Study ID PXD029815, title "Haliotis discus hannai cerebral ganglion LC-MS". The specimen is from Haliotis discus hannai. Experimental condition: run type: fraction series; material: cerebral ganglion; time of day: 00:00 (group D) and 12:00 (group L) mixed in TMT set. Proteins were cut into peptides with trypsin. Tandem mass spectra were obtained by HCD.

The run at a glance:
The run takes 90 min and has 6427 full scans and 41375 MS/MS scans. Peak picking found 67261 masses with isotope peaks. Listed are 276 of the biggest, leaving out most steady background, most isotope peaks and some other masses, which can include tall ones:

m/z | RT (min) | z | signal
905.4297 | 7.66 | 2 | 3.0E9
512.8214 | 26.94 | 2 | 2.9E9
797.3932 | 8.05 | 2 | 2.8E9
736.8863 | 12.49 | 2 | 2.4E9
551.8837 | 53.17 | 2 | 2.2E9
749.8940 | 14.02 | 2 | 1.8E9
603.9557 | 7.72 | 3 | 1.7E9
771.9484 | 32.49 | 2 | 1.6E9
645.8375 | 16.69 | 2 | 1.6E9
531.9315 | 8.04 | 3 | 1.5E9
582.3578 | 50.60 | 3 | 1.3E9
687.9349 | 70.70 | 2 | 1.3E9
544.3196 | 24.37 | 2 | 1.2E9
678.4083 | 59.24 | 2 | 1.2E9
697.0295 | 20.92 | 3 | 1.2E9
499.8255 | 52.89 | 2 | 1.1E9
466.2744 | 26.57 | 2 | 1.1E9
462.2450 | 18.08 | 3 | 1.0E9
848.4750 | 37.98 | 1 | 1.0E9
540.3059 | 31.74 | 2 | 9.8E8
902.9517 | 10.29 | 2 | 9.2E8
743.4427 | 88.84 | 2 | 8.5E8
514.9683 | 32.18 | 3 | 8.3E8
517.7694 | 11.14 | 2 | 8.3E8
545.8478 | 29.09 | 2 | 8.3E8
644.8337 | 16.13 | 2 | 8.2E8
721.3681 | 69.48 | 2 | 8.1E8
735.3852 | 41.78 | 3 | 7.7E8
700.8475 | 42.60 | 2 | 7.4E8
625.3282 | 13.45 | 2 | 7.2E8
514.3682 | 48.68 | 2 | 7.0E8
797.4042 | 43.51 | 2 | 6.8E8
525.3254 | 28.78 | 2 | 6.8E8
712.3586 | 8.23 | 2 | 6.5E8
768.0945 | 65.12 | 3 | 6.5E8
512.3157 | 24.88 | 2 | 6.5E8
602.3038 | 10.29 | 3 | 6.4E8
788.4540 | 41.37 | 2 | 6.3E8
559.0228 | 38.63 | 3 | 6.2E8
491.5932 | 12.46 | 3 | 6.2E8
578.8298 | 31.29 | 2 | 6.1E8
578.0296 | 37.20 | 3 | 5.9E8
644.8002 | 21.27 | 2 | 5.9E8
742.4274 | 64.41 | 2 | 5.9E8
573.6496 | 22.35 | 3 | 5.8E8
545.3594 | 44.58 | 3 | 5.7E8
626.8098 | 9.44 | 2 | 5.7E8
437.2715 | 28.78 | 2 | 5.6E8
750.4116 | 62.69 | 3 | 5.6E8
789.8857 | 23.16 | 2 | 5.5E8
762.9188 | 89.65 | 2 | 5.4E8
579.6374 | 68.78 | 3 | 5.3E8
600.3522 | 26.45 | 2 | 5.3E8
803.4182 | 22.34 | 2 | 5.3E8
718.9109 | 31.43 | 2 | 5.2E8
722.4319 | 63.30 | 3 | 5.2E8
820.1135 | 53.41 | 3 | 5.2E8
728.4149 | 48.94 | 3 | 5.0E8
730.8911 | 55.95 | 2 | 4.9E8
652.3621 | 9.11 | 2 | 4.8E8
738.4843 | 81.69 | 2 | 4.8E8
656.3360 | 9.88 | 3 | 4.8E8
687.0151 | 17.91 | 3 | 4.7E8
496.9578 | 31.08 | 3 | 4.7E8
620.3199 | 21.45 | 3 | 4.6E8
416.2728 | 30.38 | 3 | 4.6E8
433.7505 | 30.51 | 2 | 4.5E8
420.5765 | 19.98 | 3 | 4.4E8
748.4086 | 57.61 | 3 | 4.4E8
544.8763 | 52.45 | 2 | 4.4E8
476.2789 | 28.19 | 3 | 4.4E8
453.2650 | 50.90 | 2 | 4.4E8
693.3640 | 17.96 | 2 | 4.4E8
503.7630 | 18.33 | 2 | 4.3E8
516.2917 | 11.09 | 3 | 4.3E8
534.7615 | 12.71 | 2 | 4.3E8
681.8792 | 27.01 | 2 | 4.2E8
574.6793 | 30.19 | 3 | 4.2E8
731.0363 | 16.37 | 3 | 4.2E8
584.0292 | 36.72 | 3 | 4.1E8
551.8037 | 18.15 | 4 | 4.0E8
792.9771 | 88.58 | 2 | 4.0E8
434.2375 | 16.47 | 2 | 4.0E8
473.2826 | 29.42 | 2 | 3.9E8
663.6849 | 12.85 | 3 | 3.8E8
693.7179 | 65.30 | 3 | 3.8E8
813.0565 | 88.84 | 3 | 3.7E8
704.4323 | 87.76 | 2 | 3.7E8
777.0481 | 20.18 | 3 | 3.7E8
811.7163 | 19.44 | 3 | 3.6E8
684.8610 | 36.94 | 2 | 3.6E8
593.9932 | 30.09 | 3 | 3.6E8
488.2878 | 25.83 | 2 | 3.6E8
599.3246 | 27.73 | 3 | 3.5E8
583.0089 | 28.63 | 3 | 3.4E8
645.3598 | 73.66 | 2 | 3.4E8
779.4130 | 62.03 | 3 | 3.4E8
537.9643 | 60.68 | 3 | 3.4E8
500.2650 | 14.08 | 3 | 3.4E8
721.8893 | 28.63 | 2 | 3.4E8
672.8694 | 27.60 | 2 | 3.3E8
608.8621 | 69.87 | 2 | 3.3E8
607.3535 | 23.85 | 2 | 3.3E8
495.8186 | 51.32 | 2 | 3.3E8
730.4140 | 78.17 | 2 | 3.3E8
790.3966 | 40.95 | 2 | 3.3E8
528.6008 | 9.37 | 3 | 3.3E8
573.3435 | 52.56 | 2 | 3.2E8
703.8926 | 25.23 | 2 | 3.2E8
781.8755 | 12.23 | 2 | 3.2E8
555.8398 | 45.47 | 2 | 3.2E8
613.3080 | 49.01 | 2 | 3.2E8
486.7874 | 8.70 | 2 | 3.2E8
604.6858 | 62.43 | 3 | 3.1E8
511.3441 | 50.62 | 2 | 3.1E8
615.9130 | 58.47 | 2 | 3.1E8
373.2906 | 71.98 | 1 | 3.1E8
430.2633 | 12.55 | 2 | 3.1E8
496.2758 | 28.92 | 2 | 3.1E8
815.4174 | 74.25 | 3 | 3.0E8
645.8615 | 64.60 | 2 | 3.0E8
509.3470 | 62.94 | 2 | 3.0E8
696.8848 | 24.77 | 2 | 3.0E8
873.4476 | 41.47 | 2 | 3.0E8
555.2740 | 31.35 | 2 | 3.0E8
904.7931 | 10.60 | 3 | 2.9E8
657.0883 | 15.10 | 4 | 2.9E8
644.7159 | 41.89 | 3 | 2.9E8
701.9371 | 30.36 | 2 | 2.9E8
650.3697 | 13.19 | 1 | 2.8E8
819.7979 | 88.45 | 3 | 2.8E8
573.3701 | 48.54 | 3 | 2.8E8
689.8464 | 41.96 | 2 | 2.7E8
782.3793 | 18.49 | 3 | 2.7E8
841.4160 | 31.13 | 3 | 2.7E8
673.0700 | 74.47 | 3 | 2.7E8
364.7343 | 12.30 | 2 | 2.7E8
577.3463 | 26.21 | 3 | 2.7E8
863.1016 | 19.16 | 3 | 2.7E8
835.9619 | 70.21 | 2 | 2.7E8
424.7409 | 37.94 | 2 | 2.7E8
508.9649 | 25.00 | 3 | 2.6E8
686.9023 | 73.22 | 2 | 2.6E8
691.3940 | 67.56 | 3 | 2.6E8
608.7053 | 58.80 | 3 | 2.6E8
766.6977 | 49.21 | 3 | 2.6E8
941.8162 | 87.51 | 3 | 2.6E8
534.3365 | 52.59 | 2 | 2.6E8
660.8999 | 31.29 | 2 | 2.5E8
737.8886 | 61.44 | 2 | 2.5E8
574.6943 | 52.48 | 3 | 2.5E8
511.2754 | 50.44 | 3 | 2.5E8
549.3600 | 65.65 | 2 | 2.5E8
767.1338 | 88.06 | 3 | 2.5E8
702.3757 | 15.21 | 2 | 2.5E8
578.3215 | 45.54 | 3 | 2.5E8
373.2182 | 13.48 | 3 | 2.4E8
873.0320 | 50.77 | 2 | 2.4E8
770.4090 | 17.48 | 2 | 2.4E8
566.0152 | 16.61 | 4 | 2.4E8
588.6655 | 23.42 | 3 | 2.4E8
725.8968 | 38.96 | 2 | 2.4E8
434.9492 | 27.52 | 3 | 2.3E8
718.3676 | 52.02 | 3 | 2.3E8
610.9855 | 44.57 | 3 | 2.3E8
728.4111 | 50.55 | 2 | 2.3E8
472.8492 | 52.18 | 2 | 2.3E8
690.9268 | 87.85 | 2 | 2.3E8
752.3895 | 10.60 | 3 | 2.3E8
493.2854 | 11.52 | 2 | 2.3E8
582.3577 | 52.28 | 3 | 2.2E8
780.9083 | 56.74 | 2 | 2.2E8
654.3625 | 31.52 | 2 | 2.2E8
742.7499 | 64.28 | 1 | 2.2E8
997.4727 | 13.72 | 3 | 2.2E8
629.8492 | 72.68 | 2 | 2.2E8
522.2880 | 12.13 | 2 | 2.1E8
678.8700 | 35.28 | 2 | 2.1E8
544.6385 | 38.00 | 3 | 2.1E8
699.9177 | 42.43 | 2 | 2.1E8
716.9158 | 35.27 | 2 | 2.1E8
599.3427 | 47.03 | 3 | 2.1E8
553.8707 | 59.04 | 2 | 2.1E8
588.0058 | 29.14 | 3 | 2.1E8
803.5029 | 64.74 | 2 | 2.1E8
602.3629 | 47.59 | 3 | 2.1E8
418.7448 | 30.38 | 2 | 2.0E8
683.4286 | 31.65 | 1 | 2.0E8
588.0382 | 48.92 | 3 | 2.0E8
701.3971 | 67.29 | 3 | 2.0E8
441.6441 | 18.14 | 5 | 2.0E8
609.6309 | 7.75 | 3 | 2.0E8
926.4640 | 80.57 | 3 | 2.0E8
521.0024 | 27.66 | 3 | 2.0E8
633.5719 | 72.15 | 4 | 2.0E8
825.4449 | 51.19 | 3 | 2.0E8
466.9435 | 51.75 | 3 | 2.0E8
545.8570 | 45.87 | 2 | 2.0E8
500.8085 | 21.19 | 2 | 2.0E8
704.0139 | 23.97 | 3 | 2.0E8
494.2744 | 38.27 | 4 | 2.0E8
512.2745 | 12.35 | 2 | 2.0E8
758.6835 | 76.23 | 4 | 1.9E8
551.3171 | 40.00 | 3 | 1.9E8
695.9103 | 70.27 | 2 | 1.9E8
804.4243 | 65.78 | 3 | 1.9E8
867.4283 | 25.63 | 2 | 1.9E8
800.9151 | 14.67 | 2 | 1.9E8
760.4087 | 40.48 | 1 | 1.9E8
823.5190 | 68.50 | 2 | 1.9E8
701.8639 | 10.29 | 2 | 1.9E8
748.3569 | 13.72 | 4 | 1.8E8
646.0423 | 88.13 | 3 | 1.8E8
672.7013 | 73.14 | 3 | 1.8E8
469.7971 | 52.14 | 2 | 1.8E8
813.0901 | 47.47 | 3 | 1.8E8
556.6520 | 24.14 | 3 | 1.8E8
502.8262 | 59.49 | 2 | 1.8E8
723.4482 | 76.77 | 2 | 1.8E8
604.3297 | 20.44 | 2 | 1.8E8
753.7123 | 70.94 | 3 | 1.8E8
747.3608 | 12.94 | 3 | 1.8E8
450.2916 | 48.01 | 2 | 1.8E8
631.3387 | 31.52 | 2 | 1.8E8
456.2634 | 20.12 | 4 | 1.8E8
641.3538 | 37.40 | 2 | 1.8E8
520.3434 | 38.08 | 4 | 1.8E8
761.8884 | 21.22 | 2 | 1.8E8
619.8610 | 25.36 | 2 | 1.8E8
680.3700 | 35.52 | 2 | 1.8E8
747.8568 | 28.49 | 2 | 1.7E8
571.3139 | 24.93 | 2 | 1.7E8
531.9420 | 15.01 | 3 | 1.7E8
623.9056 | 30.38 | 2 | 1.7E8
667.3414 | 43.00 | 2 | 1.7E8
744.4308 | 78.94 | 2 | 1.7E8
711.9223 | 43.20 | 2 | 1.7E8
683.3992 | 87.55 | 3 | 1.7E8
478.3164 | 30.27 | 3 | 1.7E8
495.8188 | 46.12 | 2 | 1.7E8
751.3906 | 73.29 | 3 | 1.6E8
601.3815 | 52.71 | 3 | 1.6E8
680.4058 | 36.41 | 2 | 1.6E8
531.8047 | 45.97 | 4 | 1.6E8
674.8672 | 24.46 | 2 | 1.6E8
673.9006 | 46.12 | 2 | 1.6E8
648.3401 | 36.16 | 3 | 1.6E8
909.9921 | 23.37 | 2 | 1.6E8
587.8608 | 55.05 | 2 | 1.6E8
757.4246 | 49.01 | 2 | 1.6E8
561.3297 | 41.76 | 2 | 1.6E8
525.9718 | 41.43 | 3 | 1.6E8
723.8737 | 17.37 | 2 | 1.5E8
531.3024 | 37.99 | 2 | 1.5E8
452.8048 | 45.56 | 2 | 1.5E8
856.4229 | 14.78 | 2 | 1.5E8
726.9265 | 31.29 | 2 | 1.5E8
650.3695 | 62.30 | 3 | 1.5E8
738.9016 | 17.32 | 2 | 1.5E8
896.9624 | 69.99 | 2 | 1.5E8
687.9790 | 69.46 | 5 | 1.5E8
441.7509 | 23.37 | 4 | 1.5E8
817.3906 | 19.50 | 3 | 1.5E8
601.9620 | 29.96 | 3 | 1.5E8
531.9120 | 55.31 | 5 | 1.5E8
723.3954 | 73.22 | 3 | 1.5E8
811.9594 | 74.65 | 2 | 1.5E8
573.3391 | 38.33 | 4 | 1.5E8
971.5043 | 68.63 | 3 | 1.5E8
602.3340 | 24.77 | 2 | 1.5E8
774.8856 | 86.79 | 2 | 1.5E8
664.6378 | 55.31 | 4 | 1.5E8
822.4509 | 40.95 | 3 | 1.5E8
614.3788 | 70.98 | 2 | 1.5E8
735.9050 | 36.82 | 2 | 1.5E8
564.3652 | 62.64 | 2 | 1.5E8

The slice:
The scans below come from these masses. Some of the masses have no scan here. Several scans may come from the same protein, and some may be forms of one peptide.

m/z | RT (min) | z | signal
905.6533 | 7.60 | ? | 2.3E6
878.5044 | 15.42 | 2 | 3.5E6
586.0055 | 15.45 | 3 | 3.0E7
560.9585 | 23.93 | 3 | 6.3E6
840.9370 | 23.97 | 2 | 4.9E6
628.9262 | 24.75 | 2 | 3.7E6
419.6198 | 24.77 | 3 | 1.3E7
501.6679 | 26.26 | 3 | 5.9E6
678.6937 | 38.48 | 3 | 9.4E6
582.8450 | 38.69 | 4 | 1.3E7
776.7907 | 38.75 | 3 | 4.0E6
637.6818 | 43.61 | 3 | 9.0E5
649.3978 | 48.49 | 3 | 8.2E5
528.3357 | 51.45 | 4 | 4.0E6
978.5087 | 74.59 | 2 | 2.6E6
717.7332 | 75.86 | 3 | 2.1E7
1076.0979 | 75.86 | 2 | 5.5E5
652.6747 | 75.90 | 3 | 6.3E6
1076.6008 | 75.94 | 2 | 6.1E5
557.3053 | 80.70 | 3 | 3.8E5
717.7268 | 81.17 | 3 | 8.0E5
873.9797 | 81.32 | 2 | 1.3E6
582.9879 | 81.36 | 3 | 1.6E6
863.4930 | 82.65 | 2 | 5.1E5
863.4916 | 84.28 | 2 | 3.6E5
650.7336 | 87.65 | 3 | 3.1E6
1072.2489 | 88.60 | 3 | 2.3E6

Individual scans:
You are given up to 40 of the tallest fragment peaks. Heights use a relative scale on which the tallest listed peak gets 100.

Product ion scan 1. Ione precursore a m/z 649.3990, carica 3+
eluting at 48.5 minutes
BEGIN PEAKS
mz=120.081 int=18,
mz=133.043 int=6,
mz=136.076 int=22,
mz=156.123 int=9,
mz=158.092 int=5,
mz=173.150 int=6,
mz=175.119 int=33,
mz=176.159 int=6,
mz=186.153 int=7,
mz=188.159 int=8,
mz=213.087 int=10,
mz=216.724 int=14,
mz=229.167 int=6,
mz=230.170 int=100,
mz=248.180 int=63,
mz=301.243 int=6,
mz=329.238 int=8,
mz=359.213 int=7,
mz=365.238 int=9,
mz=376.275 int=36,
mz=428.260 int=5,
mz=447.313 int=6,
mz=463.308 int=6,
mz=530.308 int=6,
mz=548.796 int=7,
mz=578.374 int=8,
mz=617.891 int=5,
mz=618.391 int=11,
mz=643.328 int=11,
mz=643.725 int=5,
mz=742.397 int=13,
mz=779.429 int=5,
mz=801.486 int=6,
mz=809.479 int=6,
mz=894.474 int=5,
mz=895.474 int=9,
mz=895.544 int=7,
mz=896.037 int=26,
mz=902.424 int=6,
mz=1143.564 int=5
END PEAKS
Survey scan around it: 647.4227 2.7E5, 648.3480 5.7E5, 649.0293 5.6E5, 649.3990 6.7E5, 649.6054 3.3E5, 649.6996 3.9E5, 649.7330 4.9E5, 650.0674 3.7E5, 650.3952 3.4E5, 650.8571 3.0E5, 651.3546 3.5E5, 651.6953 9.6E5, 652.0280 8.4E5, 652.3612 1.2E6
Peaks accounted for: y1 (175.12), y14++ (809.48), b1 (329.24), b12++ (801.49), y1-NH3 (158.09), a1 (301.24), precursor-NH3+++ (643.73), cleaved tag (230.17)
Candidates, best first:
1) (+229.16)-VNLGGSK(+229.16)SISISVAR, about even

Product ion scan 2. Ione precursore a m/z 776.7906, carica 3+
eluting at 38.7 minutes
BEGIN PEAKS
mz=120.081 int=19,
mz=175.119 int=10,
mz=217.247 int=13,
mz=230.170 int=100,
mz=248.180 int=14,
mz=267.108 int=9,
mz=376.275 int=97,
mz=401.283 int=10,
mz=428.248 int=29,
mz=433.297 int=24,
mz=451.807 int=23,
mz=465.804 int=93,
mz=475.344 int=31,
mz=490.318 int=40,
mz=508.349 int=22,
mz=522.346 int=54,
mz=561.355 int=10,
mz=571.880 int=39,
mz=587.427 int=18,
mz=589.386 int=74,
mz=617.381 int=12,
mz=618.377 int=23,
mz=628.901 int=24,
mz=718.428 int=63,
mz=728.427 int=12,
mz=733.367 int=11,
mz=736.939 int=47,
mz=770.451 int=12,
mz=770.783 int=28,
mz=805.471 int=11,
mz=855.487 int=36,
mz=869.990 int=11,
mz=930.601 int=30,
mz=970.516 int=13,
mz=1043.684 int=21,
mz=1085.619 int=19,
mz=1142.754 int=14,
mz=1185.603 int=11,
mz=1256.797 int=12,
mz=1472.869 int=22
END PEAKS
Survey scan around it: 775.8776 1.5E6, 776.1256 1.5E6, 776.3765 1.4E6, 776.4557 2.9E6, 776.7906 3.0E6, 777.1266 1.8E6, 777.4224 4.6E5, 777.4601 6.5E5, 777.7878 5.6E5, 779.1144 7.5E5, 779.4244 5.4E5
Peaks accounted for: y1 (376.28), y2 (475.34), y3 (589.39), y4 (718.43), y5 (855.49), y5++ (428.25), y6 (970.52), y8 (1185.60), b1 (587.43), b3++ (401.28), b4 (930.60), b4++ (465.80), b5 (1043.68), b5++ (522.35), b6 (1142.75), b6++ (571.88), b7 (1256.80), b7++ (628.90), b9 (1472.87), b9++ (736.94), b10++ (805.47), b11++ (869.99), b9-NH3++ (728.43), precursor-H2O+++ (770.45), precursor-NH3+++ (770.78), internal HE (267.11), cleaved tag (230.17)
Candidates, best first:
1) (+229.16)-K(+229.16)LTEIVNTDHENVK(+229.16) with an M+1 precursor, almost certain

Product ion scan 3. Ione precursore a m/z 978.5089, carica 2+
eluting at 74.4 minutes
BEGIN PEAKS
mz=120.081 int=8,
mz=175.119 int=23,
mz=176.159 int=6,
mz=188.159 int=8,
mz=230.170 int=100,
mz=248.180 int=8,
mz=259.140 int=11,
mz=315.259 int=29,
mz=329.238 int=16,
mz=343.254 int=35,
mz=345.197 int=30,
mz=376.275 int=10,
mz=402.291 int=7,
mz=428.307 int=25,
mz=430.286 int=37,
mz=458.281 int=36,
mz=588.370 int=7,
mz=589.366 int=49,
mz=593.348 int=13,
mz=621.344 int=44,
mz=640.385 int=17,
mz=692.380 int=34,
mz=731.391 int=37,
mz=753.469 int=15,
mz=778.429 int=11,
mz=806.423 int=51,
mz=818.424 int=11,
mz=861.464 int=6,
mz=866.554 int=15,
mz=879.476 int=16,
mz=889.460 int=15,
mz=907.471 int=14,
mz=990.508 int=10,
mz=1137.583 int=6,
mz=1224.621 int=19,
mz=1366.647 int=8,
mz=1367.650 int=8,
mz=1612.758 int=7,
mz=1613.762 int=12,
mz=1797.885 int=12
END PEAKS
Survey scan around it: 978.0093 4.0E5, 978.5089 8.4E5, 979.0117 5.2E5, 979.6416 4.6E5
Peaks accounted for: y1 (175.12), y5 (589.37), y11 (1224.62), y14 (1612.76), b1 (343.25), b2 (430.29), b4 (731.39), b5 (818.42), b6 (889.46), b7 (990.51), b8 (1137.58), b10 (1366.65), y2-NH3 (259.14), a1 (315.26), a2 (402.29), a3 (588.37), a6 (861.46), F immonium (120.08), cleaved tag (230.17), b10 isotope (1367.65), y14 isotope (1613.76)
Candidates, best first:
1) (+229.16)-LSWDSATFNDVTITR with an M+1 precursor, almost certain

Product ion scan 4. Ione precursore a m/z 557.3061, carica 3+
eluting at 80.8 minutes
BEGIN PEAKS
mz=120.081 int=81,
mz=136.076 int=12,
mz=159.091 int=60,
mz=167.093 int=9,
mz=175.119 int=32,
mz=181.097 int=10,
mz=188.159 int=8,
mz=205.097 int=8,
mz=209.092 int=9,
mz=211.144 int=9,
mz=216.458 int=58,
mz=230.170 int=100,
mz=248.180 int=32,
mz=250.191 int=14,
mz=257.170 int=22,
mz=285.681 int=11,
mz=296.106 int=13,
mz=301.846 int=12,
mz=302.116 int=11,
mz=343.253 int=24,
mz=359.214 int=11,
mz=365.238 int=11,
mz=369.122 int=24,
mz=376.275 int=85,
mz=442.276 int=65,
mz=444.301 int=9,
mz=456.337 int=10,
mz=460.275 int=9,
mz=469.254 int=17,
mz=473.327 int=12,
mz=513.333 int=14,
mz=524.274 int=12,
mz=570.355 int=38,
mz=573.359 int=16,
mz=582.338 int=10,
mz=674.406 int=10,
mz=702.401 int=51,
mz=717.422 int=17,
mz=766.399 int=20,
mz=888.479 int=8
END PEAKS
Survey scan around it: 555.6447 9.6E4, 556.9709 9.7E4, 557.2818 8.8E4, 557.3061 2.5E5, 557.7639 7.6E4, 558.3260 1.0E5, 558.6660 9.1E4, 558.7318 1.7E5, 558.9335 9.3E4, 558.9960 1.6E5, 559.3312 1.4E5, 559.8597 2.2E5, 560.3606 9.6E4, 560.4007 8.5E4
Peaks accounted for: y1 (376.28), y2 (513.33), y2++ (257.17), y3 (570.36), y3++ (285.68), y4 (717.42), y4++ (359.21), b2 (524.27), b4 (766.40), b2-CH4SO (460.28), b3-CH4SO (573.36), b4-CH4SO (702.40), b5-CH4SO (888.48), F immonium (120.08), W immonium (159.09), cleaved tag (230.17)
Candidates, best first:
1) (+229.16)-M(+15.99)FLEWFGHK(+229.16) with an M+1 precursor, almost certain

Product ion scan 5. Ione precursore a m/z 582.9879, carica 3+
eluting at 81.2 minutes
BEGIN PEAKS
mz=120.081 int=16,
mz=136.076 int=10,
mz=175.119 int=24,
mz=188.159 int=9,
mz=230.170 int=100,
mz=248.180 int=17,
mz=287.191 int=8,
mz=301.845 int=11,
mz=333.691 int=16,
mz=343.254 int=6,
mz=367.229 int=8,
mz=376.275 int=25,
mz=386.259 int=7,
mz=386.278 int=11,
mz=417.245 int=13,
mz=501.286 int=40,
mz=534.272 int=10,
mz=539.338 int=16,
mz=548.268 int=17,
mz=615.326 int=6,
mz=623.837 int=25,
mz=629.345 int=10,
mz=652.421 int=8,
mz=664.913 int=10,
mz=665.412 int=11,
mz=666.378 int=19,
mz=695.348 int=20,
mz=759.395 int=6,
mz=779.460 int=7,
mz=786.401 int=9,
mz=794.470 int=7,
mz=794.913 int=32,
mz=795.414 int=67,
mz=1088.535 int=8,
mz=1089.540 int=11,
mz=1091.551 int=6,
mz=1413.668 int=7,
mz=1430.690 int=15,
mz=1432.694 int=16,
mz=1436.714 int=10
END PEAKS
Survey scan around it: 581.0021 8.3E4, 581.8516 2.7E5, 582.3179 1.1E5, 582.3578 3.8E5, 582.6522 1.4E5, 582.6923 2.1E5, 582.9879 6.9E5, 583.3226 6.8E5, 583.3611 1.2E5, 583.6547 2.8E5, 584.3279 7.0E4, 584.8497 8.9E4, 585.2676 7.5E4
Peaks accounted for: y1 (376.28), y2 (539.34), y3 (652.42), y8++ (623.84), b1 (287.19), b2 (386.26), b3 (501.29), b4 (629.35), y8-NH3++ (615.33), Y immonium (136.08), cleaved tag (230.17)
Candidates, best first:
1) (+229.16)-GVDQIMAEIYK(+229.16) with a sodium ion in place of a proton (+21.982 Da) (unlocalised), highly likely

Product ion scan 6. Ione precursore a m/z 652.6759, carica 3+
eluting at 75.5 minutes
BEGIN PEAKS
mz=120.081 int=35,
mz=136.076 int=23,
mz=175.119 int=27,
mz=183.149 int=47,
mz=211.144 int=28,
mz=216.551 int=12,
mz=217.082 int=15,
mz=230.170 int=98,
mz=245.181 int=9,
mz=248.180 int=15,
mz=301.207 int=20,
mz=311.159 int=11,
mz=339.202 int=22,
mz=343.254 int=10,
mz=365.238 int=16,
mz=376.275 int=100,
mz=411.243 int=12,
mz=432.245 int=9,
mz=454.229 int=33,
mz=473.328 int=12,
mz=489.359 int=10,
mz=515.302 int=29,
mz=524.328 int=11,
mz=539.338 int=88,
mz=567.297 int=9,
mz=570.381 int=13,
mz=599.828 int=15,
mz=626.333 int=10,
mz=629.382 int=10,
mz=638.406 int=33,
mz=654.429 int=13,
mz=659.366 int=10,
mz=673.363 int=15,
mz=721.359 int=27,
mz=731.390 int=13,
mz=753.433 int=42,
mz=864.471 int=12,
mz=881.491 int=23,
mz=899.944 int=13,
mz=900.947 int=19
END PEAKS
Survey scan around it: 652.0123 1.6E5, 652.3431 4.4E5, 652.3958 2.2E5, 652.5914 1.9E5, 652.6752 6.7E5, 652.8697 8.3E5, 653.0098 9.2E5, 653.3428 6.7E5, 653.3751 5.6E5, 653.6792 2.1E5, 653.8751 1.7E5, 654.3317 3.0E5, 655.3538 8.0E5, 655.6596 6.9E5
Peaks accounted for: y1 (175.12), b1 (343.25), b4 (731.39), F immonium (120.08), cleaved tag (230.17)
Candidates, best first:
1) (+229.16)-LSWDSATFNDVTITR with an M+1 precursor, about even

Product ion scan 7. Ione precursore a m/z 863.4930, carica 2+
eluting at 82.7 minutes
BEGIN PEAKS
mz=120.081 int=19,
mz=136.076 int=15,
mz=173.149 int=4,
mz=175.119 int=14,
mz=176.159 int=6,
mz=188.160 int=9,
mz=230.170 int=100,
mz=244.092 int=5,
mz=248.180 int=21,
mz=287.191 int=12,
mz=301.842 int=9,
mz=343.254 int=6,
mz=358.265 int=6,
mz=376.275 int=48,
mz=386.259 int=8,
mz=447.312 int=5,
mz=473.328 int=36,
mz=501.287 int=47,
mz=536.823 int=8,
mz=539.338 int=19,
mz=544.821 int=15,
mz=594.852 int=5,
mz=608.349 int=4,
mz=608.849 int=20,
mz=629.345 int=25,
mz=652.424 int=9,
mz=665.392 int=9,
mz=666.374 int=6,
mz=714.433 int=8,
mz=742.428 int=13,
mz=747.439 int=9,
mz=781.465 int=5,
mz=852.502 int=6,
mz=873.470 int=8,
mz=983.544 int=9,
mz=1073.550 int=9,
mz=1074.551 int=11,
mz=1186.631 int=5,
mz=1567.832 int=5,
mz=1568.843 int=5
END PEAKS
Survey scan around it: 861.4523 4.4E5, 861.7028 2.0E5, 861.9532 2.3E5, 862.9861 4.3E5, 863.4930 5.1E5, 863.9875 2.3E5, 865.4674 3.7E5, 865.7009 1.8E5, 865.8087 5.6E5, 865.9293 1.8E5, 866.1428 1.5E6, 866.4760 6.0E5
Peaks accounted for: y1 (376.28), y2 (539.34), y3 (652.42), y4 (781.47), y5 (852.50), y6 (983.54), b1 (287.19), b2 (386.26), b3 (501.29), b4 (629.35), b5 (742.43), b6 (873.47), b8 (1073.55), b9 (1186.63), a2 (358.27), a5 (714.43), internal DQ (244.09), Y immonium (136.08), cleaved tag (230.17), b8 isotope (1074.55)
Candidates, best first:
1) (+229.16)-GVDQIMAEIYK(+229.16) with an M+1 precursor, highly likely

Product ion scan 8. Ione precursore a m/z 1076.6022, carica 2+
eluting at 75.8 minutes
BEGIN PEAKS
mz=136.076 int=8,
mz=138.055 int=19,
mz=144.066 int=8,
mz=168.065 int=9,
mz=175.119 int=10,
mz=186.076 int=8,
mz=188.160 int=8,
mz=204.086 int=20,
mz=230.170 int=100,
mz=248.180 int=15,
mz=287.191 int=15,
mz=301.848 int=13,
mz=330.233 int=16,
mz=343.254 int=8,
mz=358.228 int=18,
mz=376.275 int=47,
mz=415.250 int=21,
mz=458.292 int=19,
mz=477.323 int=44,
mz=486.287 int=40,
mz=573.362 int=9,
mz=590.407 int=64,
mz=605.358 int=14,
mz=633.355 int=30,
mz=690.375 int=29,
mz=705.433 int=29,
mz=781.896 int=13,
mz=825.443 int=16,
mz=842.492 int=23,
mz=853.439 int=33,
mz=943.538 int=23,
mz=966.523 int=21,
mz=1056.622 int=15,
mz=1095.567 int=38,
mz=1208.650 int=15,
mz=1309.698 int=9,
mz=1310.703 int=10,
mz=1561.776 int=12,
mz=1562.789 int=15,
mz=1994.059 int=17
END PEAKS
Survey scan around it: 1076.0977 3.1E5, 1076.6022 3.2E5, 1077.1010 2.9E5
Peaks accounted for: y1 (376.28), y2 (477.32), y3 (590.41), y4 (705.43), y5 (842.49), y6 (943.54), y7 (1056.62), b1 (287.19), b2 (358.23), b3 (415.25), b4 (486.29), b5 (633.36), b6 (690.38), b7 (853.44), b8 (966.52), b9 (1095.57), b10 (1208.65), b11 (1309.70), b13 (1561.78), a2 (330.23), a4 (458.29), a5 (605.36), a7 (825.44), Y immonium (136.08), cleaved tag (230.17), b11 isotope (1310.70), b13 isotope (1562.79)
Candidates, best first:
1) (+229.16)-GAGAFGYLEITHDITK(+229.16) with an M+1 precursor, almost certain

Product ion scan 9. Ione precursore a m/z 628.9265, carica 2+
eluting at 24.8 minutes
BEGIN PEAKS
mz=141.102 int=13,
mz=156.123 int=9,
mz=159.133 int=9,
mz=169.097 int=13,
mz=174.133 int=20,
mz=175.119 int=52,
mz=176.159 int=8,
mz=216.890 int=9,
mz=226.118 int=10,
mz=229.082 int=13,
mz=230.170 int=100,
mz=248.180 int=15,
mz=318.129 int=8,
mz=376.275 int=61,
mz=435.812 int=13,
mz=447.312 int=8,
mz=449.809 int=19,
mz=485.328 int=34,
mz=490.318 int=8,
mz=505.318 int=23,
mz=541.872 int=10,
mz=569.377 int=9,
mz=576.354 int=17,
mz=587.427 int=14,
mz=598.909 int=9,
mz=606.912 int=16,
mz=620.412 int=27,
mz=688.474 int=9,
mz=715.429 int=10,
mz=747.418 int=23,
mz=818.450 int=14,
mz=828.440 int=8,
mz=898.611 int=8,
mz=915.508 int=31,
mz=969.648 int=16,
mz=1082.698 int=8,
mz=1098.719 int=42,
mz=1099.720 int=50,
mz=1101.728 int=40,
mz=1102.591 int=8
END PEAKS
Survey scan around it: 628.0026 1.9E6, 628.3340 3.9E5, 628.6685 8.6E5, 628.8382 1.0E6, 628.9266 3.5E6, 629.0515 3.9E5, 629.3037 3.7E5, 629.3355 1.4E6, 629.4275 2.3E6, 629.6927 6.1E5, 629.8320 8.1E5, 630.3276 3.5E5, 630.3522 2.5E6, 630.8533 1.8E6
Peaks accounted for: y1 (175.12), y5 (569.38), b1 (587.43), b2 (688.47), b4 (898.61), b4++ (449.81), b5 (969.65), b5++ (485.33), b6++ (541.87), precursor-NH3++ (620.41), cleaved tag (230.17)
Candidates, best first:
1) (+229.16)-K(+229.16)TPLAIR, highly likely

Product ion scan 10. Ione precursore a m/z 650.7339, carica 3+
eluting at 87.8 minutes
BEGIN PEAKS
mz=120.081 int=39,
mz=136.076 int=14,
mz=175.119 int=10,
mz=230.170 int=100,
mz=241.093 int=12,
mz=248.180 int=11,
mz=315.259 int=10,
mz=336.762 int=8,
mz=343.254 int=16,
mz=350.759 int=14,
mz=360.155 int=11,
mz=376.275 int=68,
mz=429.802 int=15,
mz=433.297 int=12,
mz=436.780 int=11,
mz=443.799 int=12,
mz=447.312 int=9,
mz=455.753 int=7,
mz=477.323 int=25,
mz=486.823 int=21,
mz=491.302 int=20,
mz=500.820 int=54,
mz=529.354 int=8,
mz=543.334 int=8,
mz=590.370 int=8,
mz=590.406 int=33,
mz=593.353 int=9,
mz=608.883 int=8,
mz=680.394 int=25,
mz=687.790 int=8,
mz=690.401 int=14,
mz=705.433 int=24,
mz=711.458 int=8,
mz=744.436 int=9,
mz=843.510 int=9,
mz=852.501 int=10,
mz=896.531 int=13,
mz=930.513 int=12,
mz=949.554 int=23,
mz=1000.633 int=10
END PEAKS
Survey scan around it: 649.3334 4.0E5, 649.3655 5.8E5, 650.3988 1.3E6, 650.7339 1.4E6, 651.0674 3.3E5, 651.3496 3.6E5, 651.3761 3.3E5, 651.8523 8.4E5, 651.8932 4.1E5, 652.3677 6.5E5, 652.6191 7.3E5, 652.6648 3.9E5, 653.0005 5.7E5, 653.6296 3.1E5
Peaks accounted for: y1 (376.28), y2 (477.32), y3 (590.41), y4 (705.43), y5 (852.50), y6 (949.55), b1 (343.25), b2++ (350.76), b3++ (443.80), b4 (1000.63), b4++ (500.82), b7++ (680.39), a1 (315.26), internal PFD (360.16), F immonium (120.08), cleaved tag (230.17)
Candidates, best first:
1) (+229.16)-LK(+229.16)WNPFDLTK(+229.16) with an M+1 precursor, almost certain

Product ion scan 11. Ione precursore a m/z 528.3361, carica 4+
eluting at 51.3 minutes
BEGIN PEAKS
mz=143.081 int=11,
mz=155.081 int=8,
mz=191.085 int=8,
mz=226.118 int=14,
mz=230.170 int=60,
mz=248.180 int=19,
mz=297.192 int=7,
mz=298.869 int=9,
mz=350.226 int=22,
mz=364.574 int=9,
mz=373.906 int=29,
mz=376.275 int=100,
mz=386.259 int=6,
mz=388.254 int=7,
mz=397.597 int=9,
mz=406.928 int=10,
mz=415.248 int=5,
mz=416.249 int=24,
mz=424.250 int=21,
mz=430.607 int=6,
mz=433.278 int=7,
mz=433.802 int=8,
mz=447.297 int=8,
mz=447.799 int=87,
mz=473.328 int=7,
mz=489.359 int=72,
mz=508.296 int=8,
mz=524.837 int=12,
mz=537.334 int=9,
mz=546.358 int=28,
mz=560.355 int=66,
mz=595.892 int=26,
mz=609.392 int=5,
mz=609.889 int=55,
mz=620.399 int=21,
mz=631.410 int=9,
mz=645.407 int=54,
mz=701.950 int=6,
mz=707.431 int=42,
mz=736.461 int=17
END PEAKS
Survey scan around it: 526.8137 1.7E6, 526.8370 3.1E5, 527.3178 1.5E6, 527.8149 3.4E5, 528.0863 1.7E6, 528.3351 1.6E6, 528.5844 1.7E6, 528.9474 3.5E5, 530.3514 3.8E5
Peaks accounted for: y1 (376.28), y2 (489.36), y3 (620.40), y4 (707.43), b2 (424.25), b3 (537.33), b4++ (447.80), b4+++ (298.87), b6++ (524.84), b6+++ (350.23), b7++ (560.36), b7+++ (373.91), b8++ (609.89), b8+++ (406.93), b9++ (645.41), b9+++ (430.61), b10++ (701.95), b11-H2O++ (736.46), internal PG (155.08), internal PGA (226.12), cleaved tag (230.17)
Candidates, best first:
1) (+229.16)-GHIK(+229.16)PGAVAISMIK(+229.16) with an M+1 precursor, almost certain

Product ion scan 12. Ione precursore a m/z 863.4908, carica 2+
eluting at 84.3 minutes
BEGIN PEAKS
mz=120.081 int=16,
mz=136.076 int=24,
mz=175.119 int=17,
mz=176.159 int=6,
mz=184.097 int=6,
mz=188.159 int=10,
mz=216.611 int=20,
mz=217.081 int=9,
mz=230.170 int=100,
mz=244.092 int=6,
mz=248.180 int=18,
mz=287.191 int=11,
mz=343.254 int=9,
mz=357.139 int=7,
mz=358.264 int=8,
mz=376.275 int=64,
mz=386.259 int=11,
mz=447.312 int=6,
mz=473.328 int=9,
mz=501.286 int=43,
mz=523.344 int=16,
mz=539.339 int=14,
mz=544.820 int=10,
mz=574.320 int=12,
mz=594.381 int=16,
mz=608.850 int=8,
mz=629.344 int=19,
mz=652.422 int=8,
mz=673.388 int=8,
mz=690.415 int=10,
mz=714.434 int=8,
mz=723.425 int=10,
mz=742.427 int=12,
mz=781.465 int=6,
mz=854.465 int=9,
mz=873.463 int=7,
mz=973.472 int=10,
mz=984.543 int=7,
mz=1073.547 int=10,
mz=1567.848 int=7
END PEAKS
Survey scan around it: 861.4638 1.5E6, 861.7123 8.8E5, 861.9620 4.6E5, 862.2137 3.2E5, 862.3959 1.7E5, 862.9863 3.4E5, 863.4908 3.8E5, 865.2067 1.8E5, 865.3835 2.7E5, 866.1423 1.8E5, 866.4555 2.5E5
Peaks accounted for: y1 (376.28), y2 (539.34), y3 (652.42), y4 (781.47), b1 (287.19), b2 (386.26), b3 (501.29), b4 (629.34), b5 (742.43), b6 (873.46), b8 (1073.55), a2 (358.26), a5 (714.43), precursor-NH3++ (854.47), internal DQ (244.09), Y immonium (136.08), cleaved tag (230.17)
Candidates, best first:
1) (+229.16)-GVDQIMAEIYK(+229.16) with an M+1 precursor, almost certain

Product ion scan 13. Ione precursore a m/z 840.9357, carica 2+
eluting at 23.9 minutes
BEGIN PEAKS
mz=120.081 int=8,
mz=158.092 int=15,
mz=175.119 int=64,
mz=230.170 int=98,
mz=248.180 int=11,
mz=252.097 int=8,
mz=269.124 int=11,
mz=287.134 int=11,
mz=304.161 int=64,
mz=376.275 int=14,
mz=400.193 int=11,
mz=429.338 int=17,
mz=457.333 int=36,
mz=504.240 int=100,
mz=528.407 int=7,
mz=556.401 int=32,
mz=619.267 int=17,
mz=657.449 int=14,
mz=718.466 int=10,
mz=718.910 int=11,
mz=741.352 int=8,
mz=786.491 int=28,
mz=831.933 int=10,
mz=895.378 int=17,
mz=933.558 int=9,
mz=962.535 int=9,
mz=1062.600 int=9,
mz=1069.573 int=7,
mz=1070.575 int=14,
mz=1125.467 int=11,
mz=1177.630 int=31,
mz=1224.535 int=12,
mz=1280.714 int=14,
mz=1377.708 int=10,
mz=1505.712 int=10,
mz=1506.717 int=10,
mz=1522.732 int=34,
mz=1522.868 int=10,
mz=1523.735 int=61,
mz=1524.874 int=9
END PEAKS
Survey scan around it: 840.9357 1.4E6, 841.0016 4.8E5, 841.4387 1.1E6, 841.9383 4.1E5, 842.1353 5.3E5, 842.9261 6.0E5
Peaks accounted for: y1 (175.12), y2 (304.16), y4 (504.24), y5 (619.27), y7 (895.38), y9 (1125.47), y10 (1224.54), b2 (457.33), b3 (556.40), b4 (657.45), b5 (786.49), b6 (933.56), b7 (1062.60), b8 (1177.63), b10 (1377.71), y1-NH3 (158.09), y2-NH3 (287.13), a2 (429.34), a3 (528.41), precursor-H2O++ (831.93), F immonium (120.08), cleaved tag (230.17)
Candidates, best first:
1) K(+229.16)VVTEFEDAEER, about even
2) (+229.16)-KVVTEFEDAEER, about even

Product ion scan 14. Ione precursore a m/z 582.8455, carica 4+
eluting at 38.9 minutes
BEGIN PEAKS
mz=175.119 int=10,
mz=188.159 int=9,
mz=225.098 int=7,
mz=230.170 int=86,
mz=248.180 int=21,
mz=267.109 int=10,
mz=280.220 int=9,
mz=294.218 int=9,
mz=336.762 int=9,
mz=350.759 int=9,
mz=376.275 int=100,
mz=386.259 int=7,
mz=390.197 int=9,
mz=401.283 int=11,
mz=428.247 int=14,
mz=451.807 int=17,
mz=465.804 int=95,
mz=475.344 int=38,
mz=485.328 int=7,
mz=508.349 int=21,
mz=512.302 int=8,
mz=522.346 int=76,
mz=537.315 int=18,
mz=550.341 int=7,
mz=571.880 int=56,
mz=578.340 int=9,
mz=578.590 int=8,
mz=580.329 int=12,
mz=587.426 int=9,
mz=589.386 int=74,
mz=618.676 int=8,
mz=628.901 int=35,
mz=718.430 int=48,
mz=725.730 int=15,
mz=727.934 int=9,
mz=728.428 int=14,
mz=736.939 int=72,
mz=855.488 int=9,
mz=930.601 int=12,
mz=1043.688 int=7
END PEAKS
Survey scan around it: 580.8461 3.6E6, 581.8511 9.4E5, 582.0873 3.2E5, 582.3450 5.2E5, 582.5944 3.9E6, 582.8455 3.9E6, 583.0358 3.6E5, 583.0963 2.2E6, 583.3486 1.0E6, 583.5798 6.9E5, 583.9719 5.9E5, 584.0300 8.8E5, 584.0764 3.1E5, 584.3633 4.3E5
Peaks accounted for: y1 (376.28), y2 (475.34), y3 (589.39), y4 (718.43), y5 (855.49), y5++ (428.25), b1 (587.43), b1++ (294.22), b2++ (350.76), b3++ (401.28), b4 (930.60), b4++ (465.80), b5 (1043.69), b5++ (522.35), b6++ (571.88), b7++ (628.90), b9++ (736.94), b10+++ (537.32), b11+++ (580.33), b9-H2O++ (727.93), b9-NH3++ (728.43), precursor-NH3++++ (578.34), internal HE (267.11), cleaved tag (230.17), precursor-NH3++++ isotope (578.59)
Candidates, best first:
1) (+229.16)-K(+229.16)LTEIVNTDHENVK(+229.16) with an M+1 precursor, almost certain

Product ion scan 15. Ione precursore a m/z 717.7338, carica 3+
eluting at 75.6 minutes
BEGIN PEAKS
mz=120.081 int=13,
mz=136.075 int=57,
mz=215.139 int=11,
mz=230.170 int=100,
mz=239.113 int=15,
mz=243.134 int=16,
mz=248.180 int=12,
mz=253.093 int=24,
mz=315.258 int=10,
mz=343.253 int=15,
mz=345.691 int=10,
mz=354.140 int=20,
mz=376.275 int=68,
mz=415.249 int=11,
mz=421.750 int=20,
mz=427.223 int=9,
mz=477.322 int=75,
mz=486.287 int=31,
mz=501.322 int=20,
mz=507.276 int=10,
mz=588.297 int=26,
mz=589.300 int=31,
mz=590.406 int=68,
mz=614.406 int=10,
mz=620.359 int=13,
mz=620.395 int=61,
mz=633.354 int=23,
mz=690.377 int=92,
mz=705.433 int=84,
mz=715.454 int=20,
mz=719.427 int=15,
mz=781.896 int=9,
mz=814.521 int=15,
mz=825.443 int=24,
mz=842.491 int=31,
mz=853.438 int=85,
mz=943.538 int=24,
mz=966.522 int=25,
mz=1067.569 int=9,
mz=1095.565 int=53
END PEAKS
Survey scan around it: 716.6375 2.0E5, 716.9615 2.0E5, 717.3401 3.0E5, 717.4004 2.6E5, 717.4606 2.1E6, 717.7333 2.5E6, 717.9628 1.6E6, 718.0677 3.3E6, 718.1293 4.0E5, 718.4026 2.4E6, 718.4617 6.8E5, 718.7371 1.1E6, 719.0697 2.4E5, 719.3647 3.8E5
Peaks accounted for: y1 (376.28), y2 (477.32), y3 (590.41), y4 (705.43), y5 (842.49), y5++ (421.75), y6 (943.54), b3 (415.25), b4 (486.29), b5 (633.35), b6 (690.38), b7 (853.44), b8 (966.52), b9 (1095.57), a7 (825.44), a9 (1067.57), internal IT (215.14), internal TH (239.11), internal LE (243.13), internal HD (253.09), internal THD (354.14), F immonium (120.08), Y immonium (136.08), cleaved tag (230.17)
Candidates, best first:
1) (+229.16)-GAGAFGYLEITHDITK(+229.16), almost certain

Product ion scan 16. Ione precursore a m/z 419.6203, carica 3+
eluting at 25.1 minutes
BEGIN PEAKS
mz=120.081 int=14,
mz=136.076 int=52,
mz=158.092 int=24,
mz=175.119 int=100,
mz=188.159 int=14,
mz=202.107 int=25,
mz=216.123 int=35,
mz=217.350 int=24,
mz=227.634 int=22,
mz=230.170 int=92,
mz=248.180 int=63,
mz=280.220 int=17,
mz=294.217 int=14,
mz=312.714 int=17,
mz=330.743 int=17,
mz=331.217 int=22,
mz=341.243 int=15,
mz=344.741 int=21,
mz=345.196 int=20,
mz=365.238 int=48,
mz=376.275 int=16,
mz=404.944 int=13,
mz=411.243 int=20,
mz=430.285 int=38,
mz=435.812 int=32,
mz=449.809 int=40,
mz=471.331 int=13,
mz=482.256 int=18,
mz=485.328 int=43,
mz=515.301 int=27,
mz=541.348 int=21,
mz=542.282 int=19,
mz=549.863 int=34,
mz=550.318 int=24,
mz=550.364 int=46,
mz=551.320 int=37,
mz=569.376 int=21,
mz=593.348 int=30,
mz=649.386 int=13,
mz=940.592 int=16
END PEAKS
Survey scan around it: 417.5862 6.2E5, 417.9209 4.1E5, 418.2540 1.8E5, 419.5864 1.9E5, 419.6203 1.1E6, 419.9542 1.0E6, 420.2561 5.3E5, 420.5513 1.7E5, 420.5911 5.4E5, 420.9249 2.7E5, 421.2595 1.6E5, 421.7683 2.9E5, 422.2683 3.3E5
The same neutral mass as scan 9, in a different charge state and at about the same time. The peaks in common include scan 9's b4++, b5++, y1 and y5.
Peaks accounted for: y1 (175.12), y5 (569.38), b1++ (294.22), b2++ (344.74), b4++ (449.81), b5++ (485.33), y1-NH3 (158.09), cleaved tag (230.17)
Candidates, best first:
1) (+229.16)-K(+229.16)TPLAIR, highly likely

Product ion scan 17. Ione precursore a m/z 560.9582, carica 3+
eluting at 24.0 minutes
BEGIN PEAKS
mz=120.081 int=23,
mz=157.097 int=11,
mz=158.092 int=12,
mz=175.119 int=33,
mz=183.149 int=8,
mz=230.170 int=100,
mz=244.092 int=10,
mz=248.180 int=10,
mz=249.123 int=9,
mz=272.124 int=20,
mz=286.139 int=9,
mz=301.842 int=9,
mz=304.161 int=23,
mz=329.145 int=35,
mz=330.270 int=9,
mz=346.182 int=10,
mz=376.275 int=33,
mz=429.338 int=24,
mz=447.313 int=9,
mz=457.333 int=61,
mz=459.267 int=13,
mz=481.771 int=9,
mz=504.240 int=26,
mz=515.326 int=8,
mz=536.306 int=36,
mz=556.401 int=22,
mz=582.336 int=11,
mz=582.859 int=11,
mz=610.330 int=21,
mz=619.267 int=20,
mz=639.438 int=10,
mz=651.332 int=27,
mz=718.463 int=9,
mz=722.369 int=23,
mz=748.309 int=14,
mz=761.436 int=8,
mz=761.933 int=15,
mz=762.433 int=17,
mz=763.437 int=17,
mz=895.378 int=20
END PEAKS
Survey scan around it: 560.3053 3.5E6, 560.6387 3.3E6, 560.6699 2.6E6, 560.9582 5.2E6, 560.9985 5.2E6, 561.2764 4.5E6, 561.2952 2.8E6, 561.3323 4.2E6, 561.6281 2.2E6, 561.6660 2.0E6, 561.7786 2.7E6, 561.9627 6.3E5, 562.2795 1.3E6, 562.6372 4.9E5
Peaks accounted for: y1 (175.12), y2 (304.16), y4 (504.24), y5 (619.27), y6 (748.31), y7 (895.38), b2 (457.33), b3 (556.40), y1-NH3 (158.09), b4-H2O (639.44), a1 (330.27), a2 (429.34), F immonium (120.08), cleaved tag (230.17)
Candidates, best first:
1) K(+229.16)VVTEFEDAEER, highly likely

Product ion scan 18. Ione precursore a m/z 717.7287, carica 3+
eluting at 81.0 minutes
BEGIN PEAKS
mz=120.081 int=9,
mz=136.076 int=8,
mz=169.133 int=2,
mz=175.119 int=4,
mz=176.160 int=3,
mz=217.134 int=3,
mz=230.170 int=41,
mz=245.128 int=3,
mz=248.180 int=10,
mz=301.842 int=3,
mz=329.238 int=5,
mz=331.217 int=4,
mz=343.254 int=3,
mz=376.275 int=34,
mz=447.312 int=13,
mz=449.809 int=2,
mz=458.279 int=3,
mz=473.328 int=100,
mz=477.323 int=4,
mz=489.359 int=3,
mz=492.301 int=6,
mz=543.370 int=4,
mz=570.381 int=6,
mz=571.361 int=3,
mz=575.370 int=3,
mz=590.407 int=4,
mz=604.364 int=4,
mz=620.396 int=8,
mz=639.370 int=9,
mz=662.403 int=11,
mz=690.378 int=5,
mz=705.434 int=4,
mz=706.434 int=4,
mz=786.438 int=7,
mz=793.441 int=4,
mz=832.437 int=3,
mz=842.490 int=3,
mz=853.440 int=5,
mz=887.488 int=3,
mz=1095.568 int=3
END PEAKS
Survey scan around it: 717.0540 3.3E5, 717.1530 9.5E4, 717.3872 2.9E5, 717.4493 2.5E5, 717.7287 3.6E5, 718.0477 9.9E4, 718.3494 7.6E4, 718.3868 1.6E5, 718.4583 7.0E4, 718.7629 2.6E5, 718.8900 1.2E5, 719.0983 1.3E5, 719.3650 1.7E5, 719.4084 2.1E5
The same precursor as scan 15, but 5 min later. The peaks in common include scan 15's b6, b7, b9, y1, y2, y3, y4 and y5.
Peaks accounted for: y1 (376.28), y2 (477.32), y3 (590.41), y4 (705.43), y5 (842.49), b6 (690.38), b7 (853.44), b9 (1095.57), F immonium (120.08), Y immonium (136.08), cleaved tag (230.17)
Candidates, best first:
1) (+229.16)-GAGAFGYLEITHDITK(+229.16), highly likely

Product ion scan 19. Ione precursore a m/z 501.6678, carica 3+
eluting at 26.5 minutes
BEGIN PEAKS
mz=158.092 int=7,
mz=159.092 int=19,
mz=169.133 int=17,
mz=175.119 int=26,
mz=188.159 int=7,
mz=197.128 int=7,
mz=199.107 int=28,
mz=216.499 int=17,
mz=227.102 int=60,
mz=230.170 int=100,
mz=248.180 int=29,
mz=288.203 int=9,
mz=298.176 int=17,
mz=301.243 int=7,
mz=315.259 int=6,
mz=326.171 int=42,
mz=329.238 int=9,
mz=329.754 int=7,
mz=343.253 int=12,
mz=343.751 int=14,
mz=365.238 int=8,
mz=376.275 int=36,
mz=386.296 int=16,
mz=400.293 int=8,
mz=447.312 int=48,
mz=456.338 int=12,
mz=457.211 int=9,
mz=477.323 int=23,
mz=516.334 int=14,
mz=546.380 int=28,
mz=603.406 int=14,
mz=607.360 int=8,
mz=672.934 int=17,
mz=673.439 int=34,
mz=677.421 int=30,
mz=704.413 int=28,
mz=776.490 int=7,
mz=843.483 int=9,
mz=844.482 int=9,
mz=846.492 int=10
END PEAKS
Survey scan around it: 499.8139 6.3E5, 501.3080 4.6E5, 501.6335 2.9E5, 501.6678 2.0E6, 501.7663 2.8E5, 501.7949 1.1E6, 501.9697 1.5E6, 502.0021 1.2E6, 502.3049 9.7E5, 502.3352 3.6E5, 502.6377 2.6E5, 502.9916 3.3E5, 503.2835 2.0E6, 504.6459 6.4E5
Peaks accounted for: y1 (376.28), y4 (607.36), y5 (704.41), b1 (329.24), b2++ (343.75), b3++ (400.29), a1 (301.24), cleaved tag (230.17)
Candidates, best first:
1) (+229.16)-VK(+229.16)LPSGSK(+229.16), highly likely

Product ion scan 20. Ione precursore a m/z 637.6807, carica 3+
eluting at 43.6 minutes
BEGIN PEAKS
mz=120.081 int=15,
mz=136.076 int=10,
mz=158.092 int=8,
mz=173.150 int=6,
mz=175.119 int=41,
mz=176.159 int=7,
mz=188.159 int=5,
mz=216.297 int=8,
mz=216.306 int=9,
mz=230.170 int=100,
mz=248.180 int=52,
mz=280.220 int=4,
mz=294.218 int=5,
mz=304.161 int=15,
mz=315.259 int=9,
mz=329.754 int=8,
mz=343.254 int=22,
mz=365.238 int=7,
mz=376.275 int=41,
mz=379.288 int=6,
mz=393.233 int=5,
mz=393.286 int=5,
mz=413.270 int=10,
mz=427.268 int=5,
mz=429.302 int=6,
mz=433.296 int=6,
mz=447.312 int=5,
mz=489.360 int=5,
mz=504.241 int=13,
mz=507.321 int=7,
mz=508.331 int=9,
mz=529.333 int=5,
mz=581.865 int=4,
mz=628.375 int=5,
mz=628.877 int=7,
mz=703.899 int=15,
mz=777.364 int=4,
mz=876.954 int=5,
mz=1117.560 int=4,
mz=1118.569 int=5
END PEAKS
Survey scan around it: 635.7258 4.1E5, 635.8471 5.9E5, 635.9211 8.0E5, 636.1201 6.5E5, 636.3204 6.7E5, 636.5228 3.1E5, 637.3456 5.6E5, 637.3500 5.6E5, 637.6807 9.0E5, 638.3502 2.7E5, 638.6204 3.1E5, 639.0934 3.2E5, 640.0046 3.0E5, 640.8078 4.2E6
Peaks accounted for: y1 (175.12), y2 (304.16), y4 (504.24), b1++ (294.22), b3++ (393.29), b5++ (508.33), b6++ (581.87), b8++ (703.90), y1-NH3 (158.09), F immonium (120.08), cleaved tag (230.17)
Candidates, best first:
1) (+229.16)-K(+229.16)VVTEFEDAEER with an M+1 precursor, almost certain

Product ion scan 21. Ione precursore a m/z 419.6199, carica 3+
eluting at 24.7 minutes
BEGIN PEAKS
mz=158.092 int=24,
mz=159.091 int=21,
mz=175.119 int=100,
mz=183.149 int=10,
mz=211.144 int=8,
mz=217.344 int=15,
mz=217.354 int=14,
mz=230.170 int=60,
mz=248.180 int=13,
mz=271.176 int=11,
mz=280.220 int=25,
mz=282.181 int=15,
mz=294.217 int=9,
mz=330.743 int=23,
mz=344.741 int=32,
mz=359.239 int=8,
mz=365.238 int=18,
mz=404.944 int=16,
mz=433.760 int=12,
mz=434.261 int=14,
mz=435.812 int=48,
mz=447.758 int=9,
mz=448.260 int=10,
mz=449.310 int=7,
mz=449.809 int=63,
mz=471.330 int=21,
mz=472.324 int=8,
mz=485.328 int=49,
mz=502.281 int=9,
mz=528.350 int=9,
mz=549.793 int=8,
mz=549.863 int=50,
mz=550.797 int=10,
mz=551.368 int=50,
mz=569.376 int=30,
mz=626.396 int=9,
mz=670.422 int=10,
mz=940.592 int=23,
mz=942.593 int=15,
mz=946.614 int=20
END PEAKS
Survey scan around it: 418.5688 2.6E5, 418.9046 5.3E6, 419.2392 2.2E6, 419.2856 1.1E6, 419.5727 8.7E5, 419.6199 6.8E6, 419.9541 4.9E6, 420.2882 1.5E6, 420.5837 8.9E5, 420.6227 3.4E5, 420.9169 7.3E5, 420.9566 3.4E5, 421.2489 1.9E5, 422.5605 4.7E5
The same neutral mass as scan 9, at another charge and at about the same time. Recurring here: that scan's b4++, b5++, y1 and y5.
Peaks accounted for: y1 (175.12), y3 (359.24), y4 (472.32), y5 (569.38), y6 (670.42), b1++ (294.22), b2++ (344.74), b4++ (449.81), b5++ (485.33), y1-NH3 (158.09), y2-NH3 (271.18), internal PLA (282.18), cleaved tag (230.17)
Candidates, best first:
1) (+229.16)-K(+229.16)TPLAIR, almost certain

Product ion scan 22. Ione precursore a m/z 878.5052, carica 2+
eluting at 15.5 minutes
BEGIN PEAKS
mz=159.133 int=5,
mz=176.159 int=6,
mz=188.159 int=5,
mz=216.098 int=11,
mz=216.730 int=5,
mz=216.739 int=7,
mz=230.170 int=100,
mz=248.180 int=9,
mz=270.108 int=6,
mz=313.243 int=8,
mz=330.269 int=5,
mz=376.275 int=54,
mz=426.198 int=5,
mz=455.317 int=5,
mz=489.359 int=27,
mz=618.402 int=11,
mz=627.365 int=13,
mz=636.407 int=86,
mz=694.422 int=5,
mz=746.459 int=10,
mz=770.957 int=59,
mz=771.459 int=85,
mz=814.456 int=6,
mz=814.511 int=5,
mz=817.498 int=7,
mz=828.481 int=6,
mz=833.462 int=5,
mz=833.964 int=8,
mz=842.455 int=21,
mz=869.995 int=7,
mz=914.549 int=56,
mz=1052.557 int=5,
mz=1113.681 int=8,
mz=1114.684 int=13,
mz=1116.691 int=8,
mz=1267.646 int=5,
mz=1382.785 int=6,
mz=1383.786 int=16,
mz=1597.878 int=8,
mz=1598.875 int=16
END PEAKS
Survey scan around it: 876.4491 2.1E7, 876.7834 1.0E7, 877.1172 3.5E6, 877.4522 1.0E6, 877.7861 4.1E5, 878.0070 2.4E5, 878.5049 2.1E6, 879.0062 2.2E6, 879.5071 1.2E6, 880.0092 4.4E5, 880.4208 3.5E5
Peaks accounted for: y1 (376.28), y2 (489.36), y3 (618.40), y4 (746.46), y5 (817.50), y6 (914.55), y7++ (636.41), y10++ (770.96), b2 (216.10), b6 (842.46), b10 (1267.65), a6 (814.46), precursor-NH3++ (870.00), internal PGD (270.11), internal PAQE (426.20), internal K(+229.16)P (455.32), internal PGDK(+229.16) (627.37), cleaved tag (230.17), y10++ isotope (771.46)
Candidates, best first:
1) TNPGDK(+229.16)PAQEIK(+229.16), almost certain

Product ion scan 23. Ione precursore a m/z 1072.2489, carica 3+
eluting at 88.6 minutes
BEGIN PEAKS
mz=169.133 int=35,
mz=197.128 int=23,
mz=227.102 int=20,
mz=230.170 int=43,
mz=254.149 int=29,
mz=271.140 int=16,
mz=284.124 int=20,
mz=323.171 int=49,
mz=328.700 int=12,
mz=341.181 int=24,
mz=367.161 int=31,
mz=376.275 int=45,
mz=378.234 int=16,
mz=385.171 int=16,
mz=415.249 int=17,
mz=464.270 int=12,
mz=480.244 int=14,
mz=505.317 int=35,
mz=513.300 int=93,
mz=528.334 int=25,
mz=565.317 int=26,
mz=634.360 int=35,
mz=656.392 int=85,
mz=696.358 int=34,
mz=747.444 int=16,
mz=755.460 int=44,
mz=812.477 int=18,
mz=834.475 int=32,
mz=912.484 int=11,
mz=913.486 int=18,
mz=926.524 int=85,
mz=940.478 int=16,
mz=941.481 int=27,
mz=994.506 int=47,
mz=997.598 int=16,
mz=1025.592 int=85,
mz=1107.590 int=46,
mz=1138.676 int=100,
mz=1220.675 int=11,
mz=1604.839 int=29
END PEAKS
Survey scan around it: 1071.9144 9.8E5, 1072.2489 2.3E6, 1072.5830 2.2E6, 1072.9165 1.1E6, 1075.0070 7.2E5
Peaks accounted for: y1 (376.28), y2 (505.32), y3 (634.36), y4 (747.44), y5 (834.48), y6 (994.51), y7 (1107.59), y8 (1220.68), y12 (1604.84), y15++ (940.48), b2 (415.25), b3 (528.33), b4 (656.39), b5 (755.46), b6 (812.48), b7 (926.52), b8 (1025.59), b9 (1138.68), a8 (997.60), internal PV-CO (169.13), internal PV (197.13), internal PE (227.10), internal PVG (254.15), internal VGN (271.14), internal PEG (284.12), internal PVGS (341.18), internal PEGT (385.17), cleaved tag (230.17)
Candidates, best first:
1) (+229.16)-ANLQVGNVLPVGSMPEGTIIC(+57.02)SLEEK(+229.16) with an M+1 precursor, almost certain

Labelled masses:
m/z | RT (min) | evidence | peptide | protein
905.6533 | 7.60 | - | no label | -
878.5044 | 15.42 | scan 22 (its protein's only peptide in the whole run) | TNPGDK(+229.16)PAQEIK(+229.16) | PPIB (rests on one peptide)
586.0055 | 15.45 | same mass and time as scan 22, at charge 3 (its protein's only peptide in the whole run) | TNPGDK(+229.16)PAQEIK(+229.16) | PPIB (rests on one peptide)
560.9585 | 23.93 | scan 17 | K(+229.16)VVTEFEDAEER | Myosin heavy chain (D2DS60)
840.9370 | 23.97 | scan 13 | K(+229.16)VVTEFEDAEER (site uncertain) | Myosin heavy chain (D2DS60)
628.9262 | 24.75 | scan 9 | (+229.16)-K(+229.16)TPLAIR | cat
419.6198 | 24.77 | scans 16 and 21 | (+229.16)-K(+229.16)TPLAIR | cat
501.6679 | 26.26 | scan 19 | (+229.16)-VK(+229.16)LPSGSK(+229.16) | RPL8
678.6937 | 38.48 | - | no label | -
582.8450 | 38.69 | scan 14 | (+229.16)-K(+229.16)LTEIVNTDHENVK(+229.16) with an M+1 precursor | Gpdc1
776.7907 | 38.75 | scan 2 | (+229.16)-K(+229.16)LTEIVNTDHENVK(+229.16) with an M+1 precursor | Gpdc1
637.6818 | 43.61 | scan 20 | (+229.16)-K(+229.16)VVTEFEDAEER with an M+1 precursor | Myosin heavy chain (D2DS60)
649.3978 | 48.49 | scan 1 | (+229.16)-VNLGGSK(+229.16)SISISVAR (uncertain) | KRT1 of Homo sapiens (or a close relative), a contaminant, if the peptide is right
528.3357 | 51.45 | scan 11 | (+229.16)-GHIK(+229.16)PGAVAISMIK(+229.16) with an M+1 precursor | Gpdc1
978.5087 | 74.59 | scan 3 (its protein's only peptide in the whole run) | (+229.16)-LSWDSATFNDVTITR with an M+1 precursor | Acetylcholine binding protein 1 (B5KGU8) (rests on one peptide)
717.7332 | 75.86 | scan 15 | (+229.16)-GAGAFGYLEITHDITK(+229.16) | cat
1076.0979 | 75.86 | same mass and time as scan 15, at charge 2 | (+229.16)-GAGAFGYLEITHDITK(+229.16) | cat
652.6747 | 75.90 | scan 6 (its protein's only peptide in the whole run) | (+229.16)-LSWDSATFNDVTITR with an M+1 precursor (uncertain) | Acetylcholine binding protein 1 (B5KGU8), if the peptide is right (rests on one peptide)
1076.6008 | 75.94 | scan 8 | (+229.16)-GAGAFGYLEITHDITK(+229.16) with an M+1 precursor | cat
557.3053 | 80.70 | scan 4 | (+229.16)-M(+15.99)FLEWFGHK(+229.16) with an M+1 precursor | Metalloprotease (A0A0E3IRT4)
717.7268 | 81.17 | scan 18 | (+229.16)-GAGAFGYLEITHDITK(+229.16) | cat
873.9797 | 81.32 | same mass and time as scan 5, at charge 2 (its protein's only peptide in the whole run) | (+229.16)-GVDQIMAEIYK(+229.16) + a sodium ion in place of a proton (+21.982 Da) (site open) | Cathepsin B-like cysteine proteinase (R4JJT1) (rests on one peptide)
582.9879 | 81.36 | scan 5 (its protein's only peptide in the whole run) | (+229.16)-GVDQIMAEIYK(+229.16) + a sodium ion in place of a proton (+21.982 Da) (site open) | Cathepsin B-like cysteine proteinase (R4JJT1) (rests on one peptide)
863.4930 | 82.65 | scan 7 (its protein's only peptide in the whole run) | (+229.16)-GVDQIMAEIYK(+229.16) with an M+1 precursor | Cathepsin B-like cysteine proteinase (R4JJT1) (rests on one peptide)
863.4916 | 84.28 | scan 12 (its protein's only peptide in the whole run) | (+229.16)-GVDQIMAEIYK(+229.16) with an M+1 precursor | Cathepsin B-like cysteine proteinase (R4JJT1) (rests on one peptide)
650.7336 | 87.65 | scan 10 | (+229.16)-LK(+229.16)WNPFDLTK(+229.16) with an M+1 precursor | cat
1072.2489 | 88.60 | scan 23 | (+229.16)-ANLQVGNVLPVGSMPEGTIIC(+57.02)SLEEK(+229.16) with an M+1 precursor | RPL8

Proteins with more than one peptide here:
- Scans 2, 11 and 14: 2 peptides of Glycerol-3-phosphate dehydrogenase [NAD(+)] (Gpdc1, A0A4Y1XS90, Haliotis discus). These scans cover residues 50-63 and 108-121 of its 349 residues.
- Scans 8, 9, 10, 15, 16, 18 and 21: 3 peptides of Catalase (cat, A0A8K1T1K0, Haliotis discus). These scans cover residues 75-90, 103-109 and 289-298 of its 501 residues.
- Scans 19 and 23: 2 peptides of Ribosomal protein L8 (RPL8, A0A0H4Q144, Haliotis discus). These scans cover residues 89-114 and 143-150 of its 183 residues.